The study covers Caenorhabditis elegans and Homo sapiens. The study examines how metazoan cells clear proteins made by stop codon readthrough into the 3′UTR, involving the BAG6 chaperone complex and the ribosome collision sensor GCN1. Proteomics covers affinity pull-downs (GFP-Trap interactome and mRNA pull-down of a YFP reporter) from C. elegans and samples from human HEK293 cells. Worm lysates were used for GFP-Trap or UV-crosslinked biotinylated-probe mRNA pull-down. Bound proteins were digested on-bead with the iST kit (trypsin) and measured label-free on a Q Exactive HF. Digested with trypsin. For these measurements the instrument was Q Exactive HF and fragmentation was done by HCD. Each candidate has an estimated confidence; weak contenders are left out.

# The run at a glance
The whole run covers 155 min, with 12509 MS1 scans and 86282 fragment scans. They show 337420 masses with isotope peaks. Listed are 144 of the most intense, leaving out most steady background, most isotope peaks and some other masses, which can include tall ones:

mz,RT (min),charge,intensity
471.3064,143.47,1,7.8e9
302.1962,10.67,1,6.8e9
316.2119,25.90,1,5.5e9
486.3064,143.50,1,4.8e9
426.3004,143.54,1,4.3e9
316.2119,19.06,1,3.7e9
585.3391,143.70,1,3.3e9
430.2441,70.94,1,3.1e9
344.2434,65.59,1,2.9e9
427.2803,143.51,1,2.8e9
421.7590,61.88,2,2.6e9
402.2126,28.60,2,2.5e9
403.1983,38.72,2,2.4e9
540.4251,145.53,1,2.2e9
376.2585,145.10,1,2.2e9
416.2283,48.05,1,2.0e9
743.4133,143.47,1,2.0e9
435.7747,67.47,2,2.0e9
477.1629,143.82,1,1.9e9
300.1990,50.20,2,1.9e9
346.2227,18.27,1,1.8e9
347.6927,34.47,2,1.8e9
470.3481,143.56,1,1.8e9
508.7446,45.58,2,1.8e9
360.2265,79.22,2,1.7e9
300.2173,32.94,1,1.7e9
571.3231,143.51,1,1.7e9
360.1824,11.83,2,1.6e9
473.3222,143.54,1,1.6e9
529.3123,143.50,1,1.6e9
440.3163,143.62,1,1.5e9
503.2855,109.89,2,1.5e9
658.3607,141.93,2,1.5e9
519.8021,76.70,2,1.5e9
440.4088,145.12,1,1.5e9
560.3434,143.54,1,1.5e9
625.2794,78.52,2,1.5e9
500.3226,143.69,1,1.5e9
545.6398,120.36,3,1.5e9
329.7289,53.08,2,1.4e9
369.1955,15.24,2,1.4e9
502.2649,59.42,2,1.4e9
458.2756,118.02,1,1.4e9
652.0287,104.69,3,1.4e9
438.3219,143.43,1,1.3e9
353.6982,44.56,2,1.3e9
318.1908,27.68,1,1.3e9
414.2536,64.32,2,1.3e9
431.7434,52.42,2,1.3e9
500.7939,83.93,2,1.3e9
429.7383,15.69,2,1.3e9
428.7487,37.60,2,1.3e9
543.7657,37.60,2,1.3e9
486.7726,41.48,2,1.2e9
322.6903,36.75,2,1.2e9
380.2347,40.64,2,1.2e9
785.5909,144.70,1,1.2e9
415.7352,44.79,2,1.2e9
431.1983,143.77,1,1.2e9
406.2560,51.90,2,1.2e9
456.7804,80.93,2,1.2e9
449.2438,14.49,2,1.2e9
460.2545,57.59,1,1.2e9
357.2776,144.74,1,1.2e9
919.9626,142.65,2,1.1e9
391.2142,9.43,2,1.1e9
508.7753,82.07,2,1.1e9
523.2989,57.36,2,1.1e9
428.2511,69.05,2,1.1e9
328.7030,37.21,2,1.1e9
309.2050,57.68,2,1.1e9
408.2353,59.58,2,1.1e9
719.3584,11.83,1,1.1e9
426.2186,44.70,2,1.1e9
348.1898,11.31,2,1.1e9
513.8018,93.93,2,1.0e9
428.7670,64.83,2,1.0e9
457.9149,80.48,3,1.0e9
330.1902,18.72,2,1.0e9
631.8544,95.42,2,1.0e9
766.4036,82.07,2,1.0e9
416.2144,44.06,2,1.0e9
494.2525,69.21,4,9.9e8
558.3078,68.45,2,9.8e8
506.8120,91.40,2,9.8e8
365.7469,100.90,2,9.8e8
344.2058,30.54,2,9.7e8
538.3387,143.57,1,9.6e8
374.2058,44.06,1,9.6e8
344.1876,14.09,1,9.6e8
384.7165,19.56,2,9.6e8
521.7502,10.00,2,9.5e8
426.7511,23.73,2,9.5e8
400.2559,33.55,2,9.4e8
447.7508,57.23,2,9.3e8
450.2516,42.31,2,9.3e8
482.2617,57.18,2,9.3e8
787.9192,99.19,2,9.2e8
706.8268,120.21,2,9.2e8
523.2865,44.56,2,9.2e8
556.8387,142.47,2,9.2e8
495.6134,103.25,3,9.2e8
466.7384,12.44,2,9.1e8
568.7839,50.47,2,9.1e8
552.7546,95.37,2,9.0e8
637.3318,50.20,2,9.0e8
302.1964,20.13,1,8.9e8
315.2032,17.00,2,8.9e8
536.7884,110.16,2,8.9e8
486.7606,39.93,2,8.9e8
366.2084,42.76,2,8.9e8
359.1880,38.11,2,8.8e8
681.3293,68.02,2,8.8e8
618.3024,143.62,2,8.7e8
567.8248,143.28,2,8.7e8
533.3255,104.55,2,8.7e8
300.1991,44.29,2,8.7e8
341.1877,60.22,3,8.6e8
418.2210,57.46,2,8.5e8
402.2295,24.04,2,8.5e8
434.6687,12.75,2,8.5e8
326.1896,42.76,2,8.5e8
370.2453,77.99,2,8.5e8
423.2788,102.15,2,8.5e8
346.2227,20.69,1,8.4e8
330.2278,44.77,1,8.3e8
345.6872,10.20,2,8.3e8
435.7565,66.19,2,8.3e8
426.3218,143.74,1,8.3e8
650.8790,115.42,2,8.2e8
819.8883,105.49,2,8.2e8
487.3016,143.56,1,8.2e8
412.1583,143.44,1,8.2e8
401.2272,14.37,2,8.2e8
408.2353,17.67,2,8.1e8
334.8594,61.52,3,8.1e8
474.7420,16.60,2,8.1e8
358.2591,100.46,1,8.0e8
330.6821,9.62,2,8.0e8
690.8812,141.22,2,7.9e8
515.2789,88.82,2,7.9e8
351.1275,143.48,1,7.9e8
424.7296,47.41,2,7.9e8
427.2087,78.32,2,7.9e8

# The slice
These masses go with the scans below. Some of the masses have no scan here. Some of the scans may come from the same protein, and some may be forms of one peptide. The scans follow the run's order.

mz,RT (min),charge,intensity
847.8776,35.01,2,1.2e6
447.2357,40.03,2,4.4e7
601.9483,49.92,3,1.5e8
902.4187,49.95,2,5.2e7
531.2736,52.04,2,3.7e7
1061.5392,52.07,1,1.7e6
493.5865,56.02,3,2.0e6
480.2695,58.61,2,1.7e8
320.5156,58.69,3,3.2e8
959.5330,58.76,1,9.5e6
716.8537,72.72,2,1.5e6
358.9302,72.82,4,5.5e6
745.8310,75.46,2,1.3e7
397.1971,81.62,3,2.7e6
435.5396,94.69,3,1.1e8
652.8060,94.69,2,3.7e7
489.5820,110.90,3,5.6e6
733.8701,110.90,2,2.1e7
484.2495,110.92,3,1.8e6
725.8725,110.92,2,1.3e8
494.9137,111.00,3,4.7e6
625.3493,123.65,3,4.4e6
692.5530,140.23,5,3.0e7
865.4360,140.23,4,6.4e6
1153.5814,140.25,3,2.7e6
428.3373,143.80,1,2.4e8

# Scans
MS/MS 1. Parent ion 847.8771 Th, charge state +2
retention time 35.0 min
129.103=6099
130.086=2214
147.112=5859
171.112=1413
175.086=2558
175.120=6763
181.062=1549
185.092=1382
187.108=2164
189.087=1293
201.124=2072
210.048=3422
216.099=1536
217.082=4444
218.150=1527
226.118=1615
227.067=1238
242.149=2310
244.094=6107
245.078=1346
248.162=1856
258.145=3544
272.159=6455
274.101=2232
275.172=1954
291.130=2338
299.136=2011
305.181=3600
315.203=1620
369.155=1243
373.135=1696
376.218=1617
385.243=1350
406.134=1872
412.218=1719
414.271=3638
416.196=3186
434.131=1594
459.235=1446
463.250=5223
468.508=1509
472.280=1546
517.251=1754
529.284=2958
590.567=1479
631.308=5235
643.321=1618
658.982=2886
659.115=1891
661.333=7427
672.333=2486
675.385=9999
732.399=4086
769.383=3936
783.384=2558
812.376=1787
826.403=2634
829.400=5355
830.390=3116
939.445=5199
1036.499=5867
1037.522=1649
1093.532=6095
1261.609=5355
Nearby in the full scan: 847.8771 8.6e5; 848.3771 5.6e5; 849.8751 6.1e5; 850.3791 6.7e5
Annotation:
147.112,y1
275.172,y2
672.333,y7
769.383,y8
826.403,y9
939.445,y10
1036.499,y11
1093.532,y12
1261.609,y14
631.308,y14^2
217.082,b2
274.101,b3
434.131,b4
129.103,y1-18
130.086,y1-17
258.145,y2-17
189.087,a2
226.118,internal PAG
244.094,internal GEG
Peptide call: SEGC[Carbamidomethyl]PAGPP[Oxidation]GPPGEGGQK
Assignment confidence: 0.75

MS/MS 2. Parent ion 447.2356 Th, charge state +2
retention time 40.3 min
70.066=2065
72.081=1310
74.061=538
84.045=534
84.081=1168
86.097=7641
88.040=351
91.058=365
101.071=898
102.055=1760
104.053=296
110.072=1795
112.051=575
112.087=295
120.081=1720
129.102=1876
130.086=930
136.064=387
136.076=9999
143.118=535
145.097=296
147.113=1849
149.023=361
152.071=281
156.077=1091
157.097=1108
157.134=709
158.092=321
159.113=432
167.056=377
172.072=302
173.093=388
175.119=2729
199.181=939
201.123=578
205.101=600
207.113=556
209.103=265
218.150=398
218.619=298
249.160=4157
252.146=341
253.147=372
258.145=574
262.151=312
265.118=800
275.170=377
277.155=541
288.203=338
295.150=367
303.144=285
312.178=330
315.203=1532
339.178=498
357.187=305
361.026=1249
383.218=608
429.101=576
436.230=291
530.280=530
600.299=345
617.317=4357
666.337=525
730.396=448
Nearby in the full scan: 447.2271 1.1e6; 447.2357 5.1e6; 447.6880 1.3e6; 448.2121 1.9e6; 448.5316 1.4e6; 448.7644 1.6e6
Annotation:
175.119,y1
312.178,y2
383.218,y3
530.280,y4
617.317,y5
730.396,y6
277.155,b2
158.092,y1-17
295.150,y2-17
357.187,y6-17^2
249.160,a2
201.123,internal IS
209.103,internal AH
86.097,imm L/I
110.072,imm H
112.087,imm R-17
120.081,imm F
136.076,imm Y
Peptide call: YISFAHR
Assignment confidence: 0.99

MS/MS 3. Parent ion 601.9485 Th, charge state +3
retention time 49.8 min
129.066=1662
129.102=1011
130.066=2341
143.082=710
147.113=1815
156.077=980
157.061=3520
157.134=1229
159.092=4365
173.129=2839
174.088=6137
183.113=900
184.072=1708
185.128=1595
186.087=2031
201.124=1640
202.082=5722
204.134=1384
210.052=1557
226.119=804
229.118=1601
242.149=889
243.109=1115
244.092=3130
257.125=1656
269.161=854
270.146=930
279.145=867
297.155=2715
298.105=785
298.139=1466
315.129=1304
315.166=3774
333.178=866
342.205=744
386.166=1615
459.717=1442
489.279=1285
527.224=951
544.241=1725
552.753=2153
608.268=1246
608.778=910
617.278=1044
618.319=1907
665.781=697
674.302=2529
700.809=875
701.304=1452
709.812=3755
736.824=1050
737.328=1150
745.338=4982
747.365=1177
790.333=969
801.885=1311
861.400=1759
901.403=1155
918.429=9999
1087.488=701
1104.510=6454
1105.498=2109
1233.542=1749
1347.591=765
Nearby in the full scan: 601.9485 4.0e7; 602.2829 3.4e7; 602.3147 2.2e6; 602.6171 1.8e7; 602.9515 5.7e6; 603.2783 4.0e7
Annotation:
147.113,y1
204.134,y2
333.178,y3
489.279,y4
618.319,y5
747.365,y6
861.400,y7
918.429,y8
459.717,y8^2
1104.510,y9
552.753,y9^2
1233.542,y10
617.278,y10^2
1347.591,y11
674.302,y11^2
709.812,y12^2
745.338,y13^2
801.885,y14^2
202.082,b2
315.166,b3
129.102,y1-18
901.403,y8-17
1087.488,y9-17
544.241,y9-17^2
608.268,y10-18^2
665.781,y11-17^2
700.809,y12-18^2
701.304,y12-17^2
736.824,y13-17^2
184.072,b2-18
297.155,b3-18
298.139,b3-17
174.088,a2
143.082,internal AA
157.134,internal LA-28
173.129,internal SL-28
183.113,internal SL-18
185.128,internal LA
186.087,internal AN
201.124,internal SL
244.092,internal NE
257.125,internal AAN
315.129,internal ANE
386.166,internal AANE
159.092,imm W
737.328,y13-17^2 M+1
Peptide call: NSLAANEWGNEEREGK
Assignment confidence: 0.99

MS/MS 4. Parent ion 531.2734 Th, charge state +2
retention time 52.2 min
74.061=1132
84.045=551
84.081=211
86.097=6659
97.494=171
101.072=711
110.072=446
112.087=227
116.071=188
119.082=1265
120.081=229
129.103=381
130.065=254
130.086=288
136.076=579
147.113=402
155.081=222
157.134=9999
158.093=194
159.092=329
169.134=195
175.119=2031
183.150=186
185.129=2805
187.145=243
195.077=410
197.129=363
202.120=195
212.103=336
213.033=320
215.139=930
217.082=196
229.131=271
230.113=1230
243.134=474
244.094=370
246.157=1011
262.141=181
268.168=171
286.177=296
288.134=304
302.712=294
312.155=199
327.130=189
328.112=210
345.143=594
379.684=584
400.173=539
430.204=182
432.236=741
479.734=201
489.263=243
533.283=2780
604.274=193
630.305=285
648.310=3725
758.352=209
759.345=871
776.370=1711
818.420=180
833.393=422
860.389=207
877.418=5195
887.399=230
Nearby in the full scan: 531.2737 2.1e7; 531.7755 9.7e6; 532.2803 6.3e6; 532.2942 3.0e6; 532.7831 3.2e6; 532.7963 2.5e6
Annotation:
175.119,y1
246.157,y2
432.236,y3
533.283,y4
648.310,y5
776.370,y6
877.418,y7
185.129,b2
286.177,b3
630.305,b6
158.093,y1-17
229.131,y2-17
758.352,y6-18
759.345,y6-17
379.684,y6-18^2
860.389,y7-17
430.204,y7-18^2
268.168,b3-18
157.134,a2
187.145,internal IT-28
197.129,internal IT-18
202.120,internal TQ-28
212.103,internal TQ-18
215.139,internal IT
217.082,internal DT
230.113,internal TQ
244.094,internal QD
288.134,internal TW
327.130,internal TQD-18
345.143,internal TQD
74.061,imm T
84.045,imm Q-17
86.097,imm L/I
101.072,imm Q
112.087,imm R-17
159.092,imm W
Peptide call: AITQDTWAR
Assignment confidence: 0.99

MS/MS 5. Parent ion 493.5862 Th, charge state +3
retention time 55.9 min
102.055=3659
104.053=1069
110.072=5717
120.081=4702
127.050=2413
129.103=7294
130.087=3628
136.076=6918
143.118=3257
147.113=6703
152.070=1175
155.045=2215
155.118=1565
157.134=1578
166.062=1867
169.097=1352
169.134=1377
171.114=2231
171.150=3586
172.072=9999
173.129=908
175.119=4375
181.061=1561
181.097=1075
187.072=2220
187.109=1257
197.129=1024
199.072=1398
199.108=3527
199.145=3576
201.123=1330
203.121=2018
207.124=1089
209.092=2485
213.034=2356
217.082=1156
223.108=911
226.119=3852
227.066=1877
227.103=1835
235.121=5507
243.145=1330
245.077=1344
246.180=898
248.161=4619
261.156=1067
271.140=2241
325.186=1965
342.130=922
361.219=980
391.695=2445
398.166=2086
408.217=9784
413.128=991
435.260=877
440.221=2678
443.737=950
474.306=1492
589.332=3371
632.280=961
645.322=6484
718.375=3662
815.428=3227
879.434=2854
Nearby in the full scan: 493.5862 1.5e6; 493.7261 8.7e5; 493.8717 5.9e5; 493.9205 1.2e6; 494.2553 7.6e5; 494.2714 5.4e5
Annotation:
147.113,y1
248.161,y2
645.322,y6
391.695,y7^2
879.434,y8
440.221,y8^2
172.072,b2
271.140,b3
129.103,y1-18
130.087,y1-17
155.045,b2-17
243.145,a3
398.166,internal PNAD
632.280,internal PHPNAD
104.053,imm M
110.072,imm H
Peptide call: GNVVVMPHPNADTK
Assignment confidence: 0.99

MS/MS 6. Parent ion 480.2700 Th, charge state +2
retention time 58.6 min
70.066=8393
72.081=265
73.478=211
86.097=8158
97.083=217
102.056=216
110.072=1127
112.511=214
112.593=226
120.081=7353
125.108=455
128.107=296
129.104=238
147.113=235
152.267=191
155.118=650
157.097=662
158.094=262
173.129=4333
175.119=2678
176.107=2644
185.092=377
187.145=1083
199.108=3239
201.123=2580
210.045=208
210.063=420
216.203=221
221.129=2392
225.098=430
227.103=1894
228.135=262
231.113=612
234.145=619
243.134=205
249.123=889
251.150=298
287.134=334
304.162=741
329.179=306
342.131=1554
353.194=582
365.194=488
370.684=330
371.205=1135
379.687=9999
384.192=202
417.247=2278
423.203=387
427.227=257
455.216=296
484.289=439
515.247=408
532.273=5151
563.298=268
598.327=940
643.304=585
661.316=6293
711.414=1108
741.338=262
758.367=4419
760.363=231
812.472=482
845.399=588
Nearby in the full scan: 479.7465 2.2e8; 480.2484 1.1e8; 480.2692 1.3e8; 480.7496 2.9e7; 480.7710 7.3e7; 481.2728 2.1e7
Annotation:
147.113,y1
234.145,y2
371.205,y3
484.289,y4
598.327,y5
711.414,y6
812.472,y7
249.123,b2
129.104,y1-18
353.194,y3-18
231.113,b2-18
221.129,a2
329.179,internal TIN
365.194,internal NLH
86.097,imm L/I
110.072,imm H
120.081,imm F
Peptide call: FTINLHSK
Assignment confidence: 0.99
Another precursor seems to contribute: LSPEDIER [z=2] - y1 175.119, b2 201.123, y2 304.162, y3 417.247, y4 532.273, y5 661.316, y6 758.367, y7 845.399

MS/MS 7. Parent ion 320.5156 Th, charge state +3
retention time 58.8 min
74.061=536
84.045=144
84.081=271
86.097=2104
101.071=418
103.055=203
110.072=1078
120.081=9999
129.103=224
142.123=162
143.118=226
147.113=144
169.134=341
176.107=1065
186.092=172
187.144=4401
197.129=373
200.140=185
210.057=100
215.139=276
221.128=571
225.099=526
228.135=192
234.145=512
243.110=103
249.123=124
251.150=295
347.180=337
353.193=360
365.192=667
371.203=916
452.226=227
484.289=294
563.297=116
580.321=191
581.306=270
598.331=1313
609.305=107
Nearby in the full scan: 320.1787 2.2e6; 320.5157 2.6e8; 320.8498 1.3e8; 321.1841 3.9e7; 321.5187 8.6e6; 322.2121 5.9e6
The same neutral mass as scan 6, in a different charge state and at about the same time. Recurring here: scan 6's b2, y1, y2, y3, y4 and y5.
Annotation:
147.113,y1
74.061,y1^2
234.145,y2
371.203,y3
484.289,y4
598.331,y5
249.123,b2
129.103,y1-18
353.193,y3-18
580.321,y5-18
581.306,y5-17
221.128,a2
187.144,internal TI-28
197.129,internal TI-18
200.140,internal IN-28
215.139,internal TI
225.099,internal HS
228.135,internal IN
251.150,internal LH
365.192,internal NLH
452.226,internal NLHS
84.081,imm K-17
86.097,imm L/I
110.072,imm H
120.081,imm F
Peptide call: FTINLHSK
Assignment confidence: 0.99

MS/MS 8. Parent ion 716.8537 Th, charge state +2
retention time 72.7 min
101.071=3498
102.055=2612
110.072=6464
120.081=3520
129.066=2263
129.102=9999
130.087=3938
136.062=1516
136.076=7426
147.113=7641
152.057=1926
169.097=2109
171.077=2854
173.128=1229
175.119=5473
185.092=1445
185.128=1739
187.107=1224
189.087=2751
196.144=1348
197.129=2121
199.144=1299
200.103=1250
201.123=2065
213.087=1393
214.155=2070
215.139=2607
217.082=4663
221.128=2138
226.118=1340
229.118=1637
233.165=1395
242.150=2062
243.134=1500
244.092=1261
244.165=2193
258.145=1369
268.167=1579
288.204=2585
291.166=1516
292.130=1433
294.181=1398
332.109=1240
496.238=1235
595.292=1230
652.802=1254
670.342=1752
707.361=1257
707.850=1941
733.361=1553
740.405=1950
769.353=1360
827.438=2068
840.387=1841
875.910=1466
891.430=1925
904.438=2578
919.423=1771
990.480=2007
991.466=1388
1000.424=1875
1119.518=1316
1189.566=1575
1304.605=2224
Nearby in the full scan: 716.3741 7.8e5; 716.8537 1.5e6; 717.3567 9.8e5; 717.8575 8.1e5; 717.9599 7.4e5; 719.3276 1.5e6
Annotation:
175.119,y1
670.342,y5
904.438,y7
1189.566,y10
595.292,y10^2
1304.605,y11
652.802,y11^2
226.118,b2-18
707.850,prec-18^2
110.072,imm H
120.081,imm F
Peptide call: KN[Deamidated]GDISFHFNPR
Assignment confidence: 0.65

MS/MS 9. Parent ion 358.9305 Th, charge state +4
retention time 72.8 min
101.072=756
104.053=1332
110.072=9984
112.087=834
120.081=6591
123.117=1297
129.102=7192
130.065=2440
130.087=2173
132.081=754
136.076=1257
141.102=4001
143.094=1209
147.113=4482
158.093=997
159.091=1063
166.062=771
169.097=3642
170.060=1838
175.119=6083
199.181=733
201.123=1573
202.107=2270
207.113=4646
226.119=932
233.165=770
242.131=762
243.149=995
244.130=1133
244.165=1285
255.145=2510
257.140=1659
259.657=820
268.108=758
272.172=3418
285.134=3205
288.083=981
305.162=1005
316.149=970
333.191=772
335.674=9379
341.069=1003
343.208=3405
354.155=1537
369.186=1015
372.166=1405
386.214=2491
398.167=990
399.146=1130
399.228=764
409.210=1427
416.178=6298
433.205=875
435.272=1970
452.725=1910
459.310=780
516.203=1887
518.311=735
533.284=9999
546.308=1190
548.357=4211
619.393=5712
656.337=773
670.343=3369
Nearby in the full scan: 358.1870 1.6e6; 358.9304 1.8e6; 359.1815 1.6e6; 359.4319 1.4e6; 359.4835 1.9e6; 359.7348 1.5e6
Annotation:
175.119,y1
272.172,y2
386.214,y3
533.284,y4
670.343,y5
335.674,y5^2
409.210,y6^2
452.725,y7^2
244.130,b2
416.178,b4
158.093,y1-17
255.145,y2-17
369.186,y3-17
226.119,b2-18
398.167,b4-18
201.123,internal IS
257.140,internal FH-28
285.134,internal FH
288.083,internal N[Deamidated]GD
316.149,internal DIS
354.155,internal SFH-18
372.166,internal SFH
110.072,imm H
112.087,imm R-17
120.081,imm F
Peptide call: KN[Deamidated]GDISFHFNPR
Assignment confidence: 0.95

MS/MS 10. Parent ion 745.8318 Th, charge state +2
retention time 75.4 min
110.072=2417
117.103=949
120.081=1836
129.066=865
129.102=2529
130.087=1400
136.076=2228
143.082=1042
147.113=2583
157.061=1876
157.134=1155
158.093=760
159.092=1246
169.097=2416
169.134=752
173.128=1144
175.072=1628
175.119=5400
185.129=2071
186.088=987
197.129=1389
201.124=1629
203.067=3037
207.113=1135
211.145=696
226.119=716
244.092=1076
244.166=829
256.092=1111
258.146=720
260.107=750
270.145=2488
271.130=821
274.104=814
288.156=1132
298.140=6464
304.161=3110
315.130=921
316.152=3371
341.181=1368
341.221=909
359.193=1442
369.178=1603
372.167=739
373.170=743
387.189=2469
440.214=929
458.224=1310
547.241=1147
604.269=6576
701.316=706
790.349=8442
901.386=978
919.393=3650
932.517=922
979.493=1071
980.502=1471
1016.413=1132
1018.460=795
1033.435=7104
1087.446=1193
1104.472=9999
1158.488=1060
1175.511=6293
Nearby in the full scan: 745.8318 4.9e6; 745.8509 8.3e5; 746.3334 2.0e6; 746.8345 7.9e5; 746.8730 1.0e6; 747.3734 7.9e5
Annotation:
175.119,y1
304.161,y2
604.269,y5
790.349,y6
919.393,y7
1033.435,y8
1104.472,y9
1175.511,y10
203.067,b2
316.152,b3
387.189,b4
458.224,b5
701.316,b7
158.093,y1-17
901.386,y7-18
1016.413,y8-17
1087.446,y9-17
1158.488,y10-17
298.140,b3-18
369.178,b4-18
440.214,b5-18
175.072,a2
288.156,a3
359.193,a4
143.082,internal AA
157.134,internal LA-28
173.128,internal SL-28
185.129,internal LA
186.088,internal AN
201.124,internal SL
244.092,internal NE
315.130,internal ANE
159.092,imm W
Peptide call: N[Deamidated]SLAANEWGNEER
Assignment confidence: 0.99

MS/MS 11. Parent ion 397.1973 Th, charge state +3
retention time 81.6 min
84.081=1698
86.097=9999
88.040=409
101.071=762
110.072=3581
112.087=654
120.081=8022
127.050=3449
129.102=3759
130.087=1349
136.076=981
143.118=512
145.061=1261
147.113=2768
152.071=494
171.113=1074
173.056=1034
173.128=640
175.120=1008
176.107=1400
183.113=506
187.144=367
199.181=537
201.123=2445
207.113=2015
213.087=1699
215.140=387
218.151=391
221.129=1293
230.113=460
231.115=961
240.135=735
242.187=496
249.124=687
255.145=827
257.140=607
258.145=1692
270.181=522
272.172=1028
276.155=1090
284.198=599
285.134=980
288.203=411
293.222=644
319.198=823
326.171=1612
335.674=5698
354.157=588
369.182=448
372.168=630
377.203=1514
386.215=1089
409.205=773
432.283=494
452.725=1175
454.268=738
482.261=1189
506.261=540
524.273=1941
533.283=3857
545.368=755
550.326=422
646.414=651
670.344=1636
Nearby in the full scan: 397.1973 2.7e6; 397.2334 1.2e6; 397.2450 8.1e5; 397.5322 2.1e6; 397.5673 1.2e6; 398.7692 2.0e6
Relative to scan 9, this peptide measures about 243.12 Da lighter. Shared peaks include scan 9's y1, y2, y3, y4, y5, y5^2, y6^2 and y7^2. Shifted by that mass: that scan's b4 to 173.056 (b2 here).
Annotation:
175.120,y1
272.172,y2
386.215,y3
533.283,y4
670.344,y5
335.674,y5^2
409.205,y6^2
452.725,y7^2
173.056,b2
255.145,y2-17
145.061,a2
258.145,a3
173.128,internal IS-28
183.113,internal IS-18
201.123,internal IS
257.140,internal FH-28
285.134,internal FH
354.157,internal SFH-18
372.168,internal SFH
86.097,imm L/I
88.040,imm D
110.072,imm H
112.087,imm R-17
120.081,imm F
Peptide call: GDISFHFNPR
Assignment confidence: 0.99

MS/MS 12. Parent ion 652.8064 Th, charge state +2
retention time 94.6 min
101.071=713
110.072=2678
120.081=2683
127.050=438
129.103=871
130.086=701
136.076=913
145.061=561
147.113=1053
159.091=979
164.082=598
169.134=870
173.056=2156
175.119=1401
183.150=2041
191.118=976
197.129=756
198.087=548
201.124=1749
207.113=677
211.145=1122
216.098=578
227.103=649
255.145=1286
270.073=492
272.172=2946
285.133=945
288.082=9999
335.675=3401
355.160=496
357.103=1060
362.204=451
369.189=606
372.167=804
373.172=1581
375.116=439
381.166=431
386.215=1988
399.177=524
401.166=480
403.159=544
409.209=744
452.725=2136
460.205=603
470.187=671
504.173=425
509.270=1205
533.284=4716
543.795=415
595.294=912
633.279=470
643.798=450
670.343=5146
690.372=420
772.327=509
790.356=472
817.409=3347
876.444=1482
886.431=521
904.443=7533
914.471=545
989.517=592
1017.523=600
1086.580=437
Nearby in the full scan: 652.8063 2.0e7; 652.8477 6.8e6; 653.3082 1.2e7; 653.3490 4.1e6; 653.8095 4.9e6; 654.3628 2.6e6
Against scan 9, the neutral mass is about 128.09 Da lighter. Recurring here: scan 9's y1, y2, y3, y4, y5, y5^2, y6^2 and y7^2. Moved by the same mass: that scan's b4 to 288.082 (b3 here).
Annotation:
175.119,y1
272.172,y2
386.215,y3
533.284,y4
670.343,y5
335.675,y5^2
817.409,y6
409.209,y6^2
904.443,y7
452.725,y7^2
1017.523,y8
509.270,y8^2
595.294,y10^2
173.056,b2
288.082,b3
401.166,b4
772.327,b7
460.205,b8^2
255.145,y2-17
369.189,y3-17
886.431,y7-18
270.073,b3-18
470.187,b5-18
145.061,a2
373.172,a4
643.798,prec-18^2
201.124,internal IS
285.133,internal FH
372.167,internal SFH
399.177,internal HFN
110.072,imm H
120.081,imm F
Peptide call: N[Deamidated]GDISFHFNPR
Assignment confidence: 0.99

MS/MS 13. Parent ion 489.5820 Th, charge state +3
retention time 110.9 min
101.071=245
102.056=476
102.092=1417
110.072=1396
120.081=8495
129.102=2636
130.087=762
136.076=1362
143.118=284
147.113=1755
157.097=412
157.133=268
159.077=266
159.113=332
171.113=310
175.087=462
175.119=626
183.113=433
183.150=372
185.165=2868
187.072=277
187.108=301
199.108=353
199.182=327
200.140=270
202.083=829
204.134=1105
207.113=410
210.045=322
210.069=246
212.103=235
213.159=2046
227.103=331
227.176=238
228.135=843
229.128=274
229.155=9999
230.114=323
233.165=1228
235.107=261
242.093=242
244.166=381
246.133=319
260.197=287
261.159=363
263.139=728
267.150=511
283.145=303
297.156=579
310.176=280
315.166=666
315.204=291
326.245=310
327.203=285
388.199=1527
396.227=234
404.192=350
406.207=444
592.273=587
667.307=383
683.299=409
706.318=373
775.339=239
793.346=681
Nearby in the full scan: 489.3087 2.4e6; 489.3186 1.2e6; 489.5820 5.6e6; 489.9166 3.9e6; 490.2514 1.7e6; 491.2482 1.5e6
Annotation:
147.113,y1
204.134,y2
406.207,y3
592.273,y5
706.318,y6
793.346,y7
213.159,b2
326.245,b3
129.102,y1-18
130.087,y1-17
187.108,y2-17
388.199,y3-18
775.339,y7-18
185.165,a2
297.156,internal LNS-18
315.166,internal LNS
327.203,internal VLN
102.056,imm E
120.081,imm F
Peptide call: IVLNSFSNGEW[Oxidation]GK
Assignment confidence: 0.90

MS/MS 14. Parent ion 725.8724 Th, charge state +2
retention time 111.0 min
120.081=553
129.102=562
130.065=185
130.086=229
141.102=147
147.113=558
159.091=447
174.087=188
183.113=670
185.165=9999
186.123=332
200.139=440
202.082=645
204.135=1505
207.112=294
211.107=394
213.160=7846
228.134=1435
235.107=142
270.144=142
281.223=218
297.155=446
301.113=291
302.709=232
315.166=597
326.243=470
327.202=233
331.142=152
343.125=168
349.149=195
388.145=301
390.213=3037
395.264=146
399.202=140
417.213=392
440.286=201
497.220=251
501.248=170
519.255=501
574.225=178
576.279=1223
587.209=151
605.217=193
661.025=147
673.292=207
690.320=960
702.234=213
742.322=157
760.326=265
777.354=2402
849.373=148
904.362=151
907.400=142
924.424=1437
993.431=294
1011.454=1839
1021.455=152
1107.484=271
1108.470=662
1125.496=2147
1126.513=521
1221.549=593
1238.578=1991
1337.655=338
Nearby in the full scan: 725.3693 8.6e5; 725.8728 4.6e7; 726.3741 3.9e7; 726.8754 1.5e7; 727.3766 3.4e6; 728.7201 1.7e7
Against scan 13, this peptide measures about 15.99 Da lighter. The peaks in common include that scan's b2, b3, y1 and y2. Moved by the same mass: scan 13's y3 to 390.213, y5 to 576.279, y6 to 690.320, y7 to 777.354.
Annotation:
147.113,y1
204.135,y2
390.213,y3
519.255,y4
576.279,y5
690.320,y6
777.354,y7
924.424,y8
1011.454,y9
1125.496,y10
1238.578,y11
1337.655,y12
213.160,b2
326.243,b3
440.286,b4
129.102,y1-18
130.086,y1-17
186.123,y2-18
501.248,y4-18
673.292,y6-17
760.326,y7-17
907.400,y8-17
497.220,y9-18^2
1107.484,y10-18
1108.470,y10-17
1221.549,y11-17
185.165,a2
174.087,internal NS-28
200.139,internal LN-28
202.082,internal NS
207.112,internal SF-28
228.134,internal LN
235.107,internal SF
297.155,internal LNS-18
301.113,internal NGE
315.166,internal LNS
327.202,internal VLN
331.142,internal NSF-18
349.149,internal NSF
388.145,internal SNGE
120.081,imm F
159.091,imm W
Peptide call: IVLNSFSNGEWGK
Assignment confidence: 0.99

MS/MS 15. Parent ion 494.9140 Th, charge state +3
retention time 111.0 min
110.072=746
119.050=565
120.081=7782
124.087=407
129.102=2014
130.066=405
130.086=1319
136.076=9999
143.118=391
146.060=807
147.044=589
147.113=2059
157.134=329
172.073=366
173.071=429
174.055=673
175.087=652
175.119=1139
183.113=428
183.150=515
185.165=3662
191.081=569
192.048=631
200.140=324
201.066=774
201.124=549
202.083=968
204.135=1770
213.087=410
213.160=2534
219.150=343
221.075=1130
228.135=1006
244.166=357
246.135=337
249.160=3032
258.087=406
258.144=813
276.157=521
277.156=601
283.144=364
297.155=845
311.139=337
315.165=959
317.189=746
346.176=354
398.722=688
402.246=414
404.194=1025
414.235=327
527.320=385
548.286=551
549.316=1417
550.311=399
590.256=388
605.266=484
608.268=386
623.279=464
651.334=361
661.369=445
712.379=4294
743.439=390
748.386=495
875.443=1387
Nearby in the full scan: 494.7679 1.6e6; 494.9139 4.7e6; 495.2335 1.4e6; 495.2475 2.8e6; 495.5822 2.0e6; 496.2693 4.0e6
Annotation:
147.113,y1
204.135,y2
608.268,y5
213.160,b2
527.320,b5
129.102,y1-18
130.086,y1-17
404.194,y3-18
590.256,y5-18
185.165,a2
297.155,internal LNS-18
315.165,internal LNS
414.235,internal VLNS
120.081,imm F
Peptide call: IVLNSFSNGEW[Dioxidation]GK
Assignment confidence: 0.40

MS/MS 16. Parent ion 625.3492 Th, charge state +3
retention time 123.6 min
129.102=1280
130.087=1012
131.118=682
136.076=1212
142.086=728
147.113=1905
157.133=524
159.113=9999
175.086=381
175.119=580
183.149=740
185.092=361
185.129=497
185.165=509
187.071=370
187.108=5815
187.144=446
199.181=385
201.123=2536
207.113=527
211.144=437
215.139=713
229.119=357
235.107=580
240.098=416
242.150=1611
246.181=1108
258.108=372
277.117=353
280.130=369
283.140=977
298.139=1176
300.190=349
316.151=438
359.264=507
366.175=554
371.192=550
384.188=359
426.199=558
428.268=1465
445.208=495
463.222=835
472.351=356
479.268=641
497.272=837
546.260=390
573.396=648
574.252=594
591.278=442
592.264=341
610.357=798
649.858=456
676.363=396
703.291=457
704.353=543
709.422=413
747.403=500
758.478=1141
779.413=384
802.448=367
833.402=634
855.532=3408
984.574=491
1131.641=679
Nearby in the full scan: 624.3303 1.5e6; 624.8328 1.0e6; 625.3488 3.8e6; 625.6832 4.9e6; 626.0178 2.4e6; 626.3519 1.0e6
Annotation:
147.113,y1
246.181,y2
359.264,y3
472.351,y4
573.396,y5
758.478,y7
855.532,y8
428.268,y8^2
984.574,y9
1131.641,y10
187.108,b2
300.190,b3
129.102,y1-18
130.087,y1-17
779.413,y13-17^2
159.113,a2
187.144,internal TL-28
215.139,internal TL
240.098,internal QE-18
242.150,internal LQ
258.108,internal QE
277.117,internal FE
283.140,internal PGQ
298.139,internal EK[Carboxymethyl]-18
316.151,internal EK[Carboxymethyl]
371.192,internal LQE
384.188,internal PGQT
445.208,internal EK[Carboxymethyl]F-18
463.222,internal EK[Carboxymethyl]F
497.272,internal PGQTL
591.278,internal QEK[Carboxymethyl]F
592.264,internal EK[Carboxymethyl]FE
610.357,internal PGQTLI
Peptide call: SVLQEK[Carboxymethyl]FEPGQTLIVK
Assignment confidence: 0.70

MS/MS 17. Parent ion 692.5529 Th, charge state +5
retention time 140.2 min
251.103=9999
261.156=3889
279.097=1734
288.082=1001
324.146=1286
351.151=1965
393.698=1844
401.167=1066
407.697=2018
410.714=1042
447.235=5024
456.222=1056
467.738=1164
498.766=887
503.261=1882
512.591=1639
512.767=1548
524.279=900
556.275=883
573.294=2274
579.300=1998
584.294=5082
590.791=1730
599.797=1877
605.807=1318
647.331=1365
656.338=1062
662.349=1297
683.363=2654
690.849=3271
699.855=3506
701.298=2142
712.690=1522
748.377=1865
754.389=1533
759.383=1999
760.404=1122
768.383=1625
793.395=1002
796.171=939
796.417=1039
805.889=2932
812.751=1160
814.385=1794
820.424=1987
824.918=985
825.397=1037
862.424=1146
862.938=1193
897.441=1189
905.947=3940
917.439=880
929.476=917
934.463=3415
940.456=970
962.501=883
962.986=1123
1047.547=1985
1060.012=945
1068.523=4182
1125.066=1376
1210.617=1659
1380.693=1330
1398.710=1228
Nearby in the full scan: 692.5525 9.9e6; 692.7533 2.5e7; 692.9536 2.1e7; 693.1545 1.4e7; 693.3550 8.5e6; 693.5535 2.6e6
Annotation:
261.156,y3
447.235,y4
584.294,y5
683.363,y6
820.424,y7
410.714,y7^2
934.463,y8
467.738,y8^2
1047.547,y9
524.279,y9^2
1210.617,y10
605.807,y10^2
662.349,y11^2
748.377,y13^2
805.889,y14^2
862.424,y15^2
905.947,y16^2
754.389,y20^3
279.097,b2
701.298,b5
351.151,b5^2
814.385,b6
407.697,b6^2
456.222,b7^2
512.767,b8^2
556.275,b9^2
599.797,b10^2
656.338,b11^2
1398.710,b12
699.855,b12^2
768.383,b13^2
512.591,b13^3
824.918,b14^2
579.300,b15^3
1068.523,b19^2
712.690,b19^3
1125.066,b20^2
917.439,y8-17
897.441,y16-17^2
590.791,b10-18^2
647.331,b11-18^2
1380.693,b12-18
690.849,b12-18^2
759.383,b13-18^2
1060.012,b19-17^2
251.103,a2
288.082,internal DGD
324.146,internal HW
401.167,internal IDGD
Peptide call: DYEHRLPLSSISHLSIDGDLYLNHVHWGGK
Assignment confidence: 0.99

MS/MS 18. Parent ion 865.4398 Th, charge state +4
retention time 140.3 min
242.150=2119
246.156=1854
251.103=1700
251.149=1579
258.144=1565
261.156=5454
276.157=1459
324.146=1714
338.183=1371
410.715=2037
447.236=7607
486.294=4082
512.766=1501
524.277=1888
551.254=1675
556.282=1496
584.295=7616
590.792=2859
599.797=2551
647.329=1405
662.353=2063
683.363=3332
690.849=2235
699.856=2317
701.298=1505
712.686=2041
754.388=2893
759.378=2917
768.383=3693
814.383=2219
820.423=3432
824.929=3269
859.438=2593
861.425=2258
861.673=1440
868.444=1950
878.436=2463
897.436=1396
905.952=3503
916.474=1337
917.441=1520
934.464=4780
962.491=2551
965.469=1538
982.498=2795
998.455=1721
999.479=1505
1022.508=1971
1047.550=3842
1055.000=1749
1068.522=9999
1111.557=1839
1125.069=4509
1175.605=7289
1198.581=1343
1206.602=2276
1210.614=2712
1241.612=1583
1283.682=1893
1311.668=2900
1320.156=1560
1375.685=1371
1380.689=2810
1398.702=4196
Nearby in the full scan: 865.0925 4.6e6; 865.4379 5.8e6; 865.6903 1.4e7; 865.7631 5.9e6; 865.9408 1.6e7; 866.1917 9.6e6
The same neutral mass as scan 17, in a different charge state and at about the same time. Recurring here: scan 17's y7^2, y8, y9, y9^2, y10, y11^2, y16^2 and y20^3.
Annotation:
261.156,y3
447.236,y4
584.295,y5
683.363,y6
820.423,y7
410.715,y7^2
934.464,y8
1047.550,y9
524.277,y9^2
1210.614,y10
662.353,y11^2
905.952,y16^2
962.491,y17^2
754.388,y20^3
701.298,b5
814.383,b6
512.766,b8^2
1111.557,b9
556.282,b9^2
1198.581,b10
599.797,b10^2
1311.668,b11
1398.702,b12
699.856,b12^2
768.383,b13^2
824.929,b14^2
868.444,b15^2
982.498,b17^2
1068.522,b19^2
712.686,b19^3
1125.069,b20^2
1206.602,b21^2
1320.156,b23^2
917.441,y8-17
897.436,y16-17^2
1022.508,y18-17^2
590.792,b10-18^2
647.329,b11-18^2
1380.689,b12-18
690.849,b12-18^2
759.378,b13-18^2
859.438,b15-18^2
916.474,b16-17^2
251.103,a2
1283.682,a11
251.149,internal HL
324.146,internal HW
338.183,internal ISH
Peptide call: DYEHRLPLSSISHLSIDGDLYLNHVHWGGK
Assignment confidence: 0.99

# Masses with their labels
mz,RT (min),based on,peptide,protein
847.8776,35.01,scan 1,SEGC[Carbamidomethyl]PAGPP[Oxidation]GPPGEGGQK (uncertain),"col-19, if the peptide is right"
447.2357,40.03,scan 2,YISFAHR,lec-1
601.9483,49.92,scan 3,NSLAANEWGNEEREGK,lec-1
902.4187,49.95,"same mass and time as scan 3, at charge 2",NSLAANEWGNEEREGK,lec-1
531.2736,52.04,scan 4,AITQDTWAR,col-19
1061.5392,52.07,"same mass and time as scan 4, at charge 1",AITQDTWAR,col-19
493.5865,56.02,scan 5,GNVVVMPHPNADTK,Winged helix-turn-helix domain-containing protein (H2L0A6)
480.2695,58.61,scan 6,FTINLHSK,lec-1
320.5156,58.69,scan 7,FTINLHSK,lec-1
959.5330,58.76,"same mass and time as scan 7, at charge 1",FTINLHSK,lec-1
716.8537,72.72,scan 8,KN[Deamidated]GDISFHFNPR (uncertain),"lec-1, if the peptide is right"
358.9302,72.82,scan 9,KN[Deamidated]GDISFHFNPR,lec-1
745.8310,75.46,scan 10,N[Deamidated]SLAANEWGNEER,lec-1
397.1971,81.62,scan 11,GDISFHFNPR,lec-1
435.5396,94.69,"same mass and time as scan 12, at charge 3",N[Deamidated]GDISFHFNPR,lec-1
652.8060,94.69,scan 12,N[Deamidated]GDISFHFNPR,lec-1
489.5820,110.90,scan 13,IVLNSFSNGEW[Oxidation]GK,lec-1
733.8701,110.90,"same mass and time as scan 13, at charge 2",IVLNSFSNGEW[Oxidation]GK,lec-1
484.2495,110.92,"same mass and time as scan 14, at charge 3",IVLNSFSNGEWGK,lec-1
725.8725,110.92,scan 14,IVLNSFSNGEWGK,lec-1
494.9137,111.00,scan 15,IVLNSFSNGEW[Dioxidation]GK (only a guess),"lec-1, if the peptide is right"
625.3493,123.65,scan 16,SVLQEK[Carboxymethyl]FEPGQTLIVK (uncertain),"lec-1, if the peptide is right"
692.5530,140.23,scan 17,DYEHRLPLSSISHLSIDGDLYLNHVHWGGK,lec-1
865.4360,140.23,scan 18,DYEHRLPLSSISHLSIDGDLYLNHVHWGGK,lec-1
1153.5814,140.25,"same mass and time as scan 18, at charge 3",DYEHRLPLSSISHLSIDGDLYLNHVHWGGK,lec-1
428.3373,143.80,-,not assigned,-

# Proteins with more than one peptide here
- Scans 2, 3, 6, 7, 9, 10, 11, 12, 13, 14, 17 and 18: 9 peptides of 32 kDa beta-galactoside-binding lectin (lec-1, P36573). These scans cover residues 40-47, 69-81, 117-146, 186-197, 206-221 and 250-256 of its 279 residues. Scans 8, 15 and 16 may belong here too.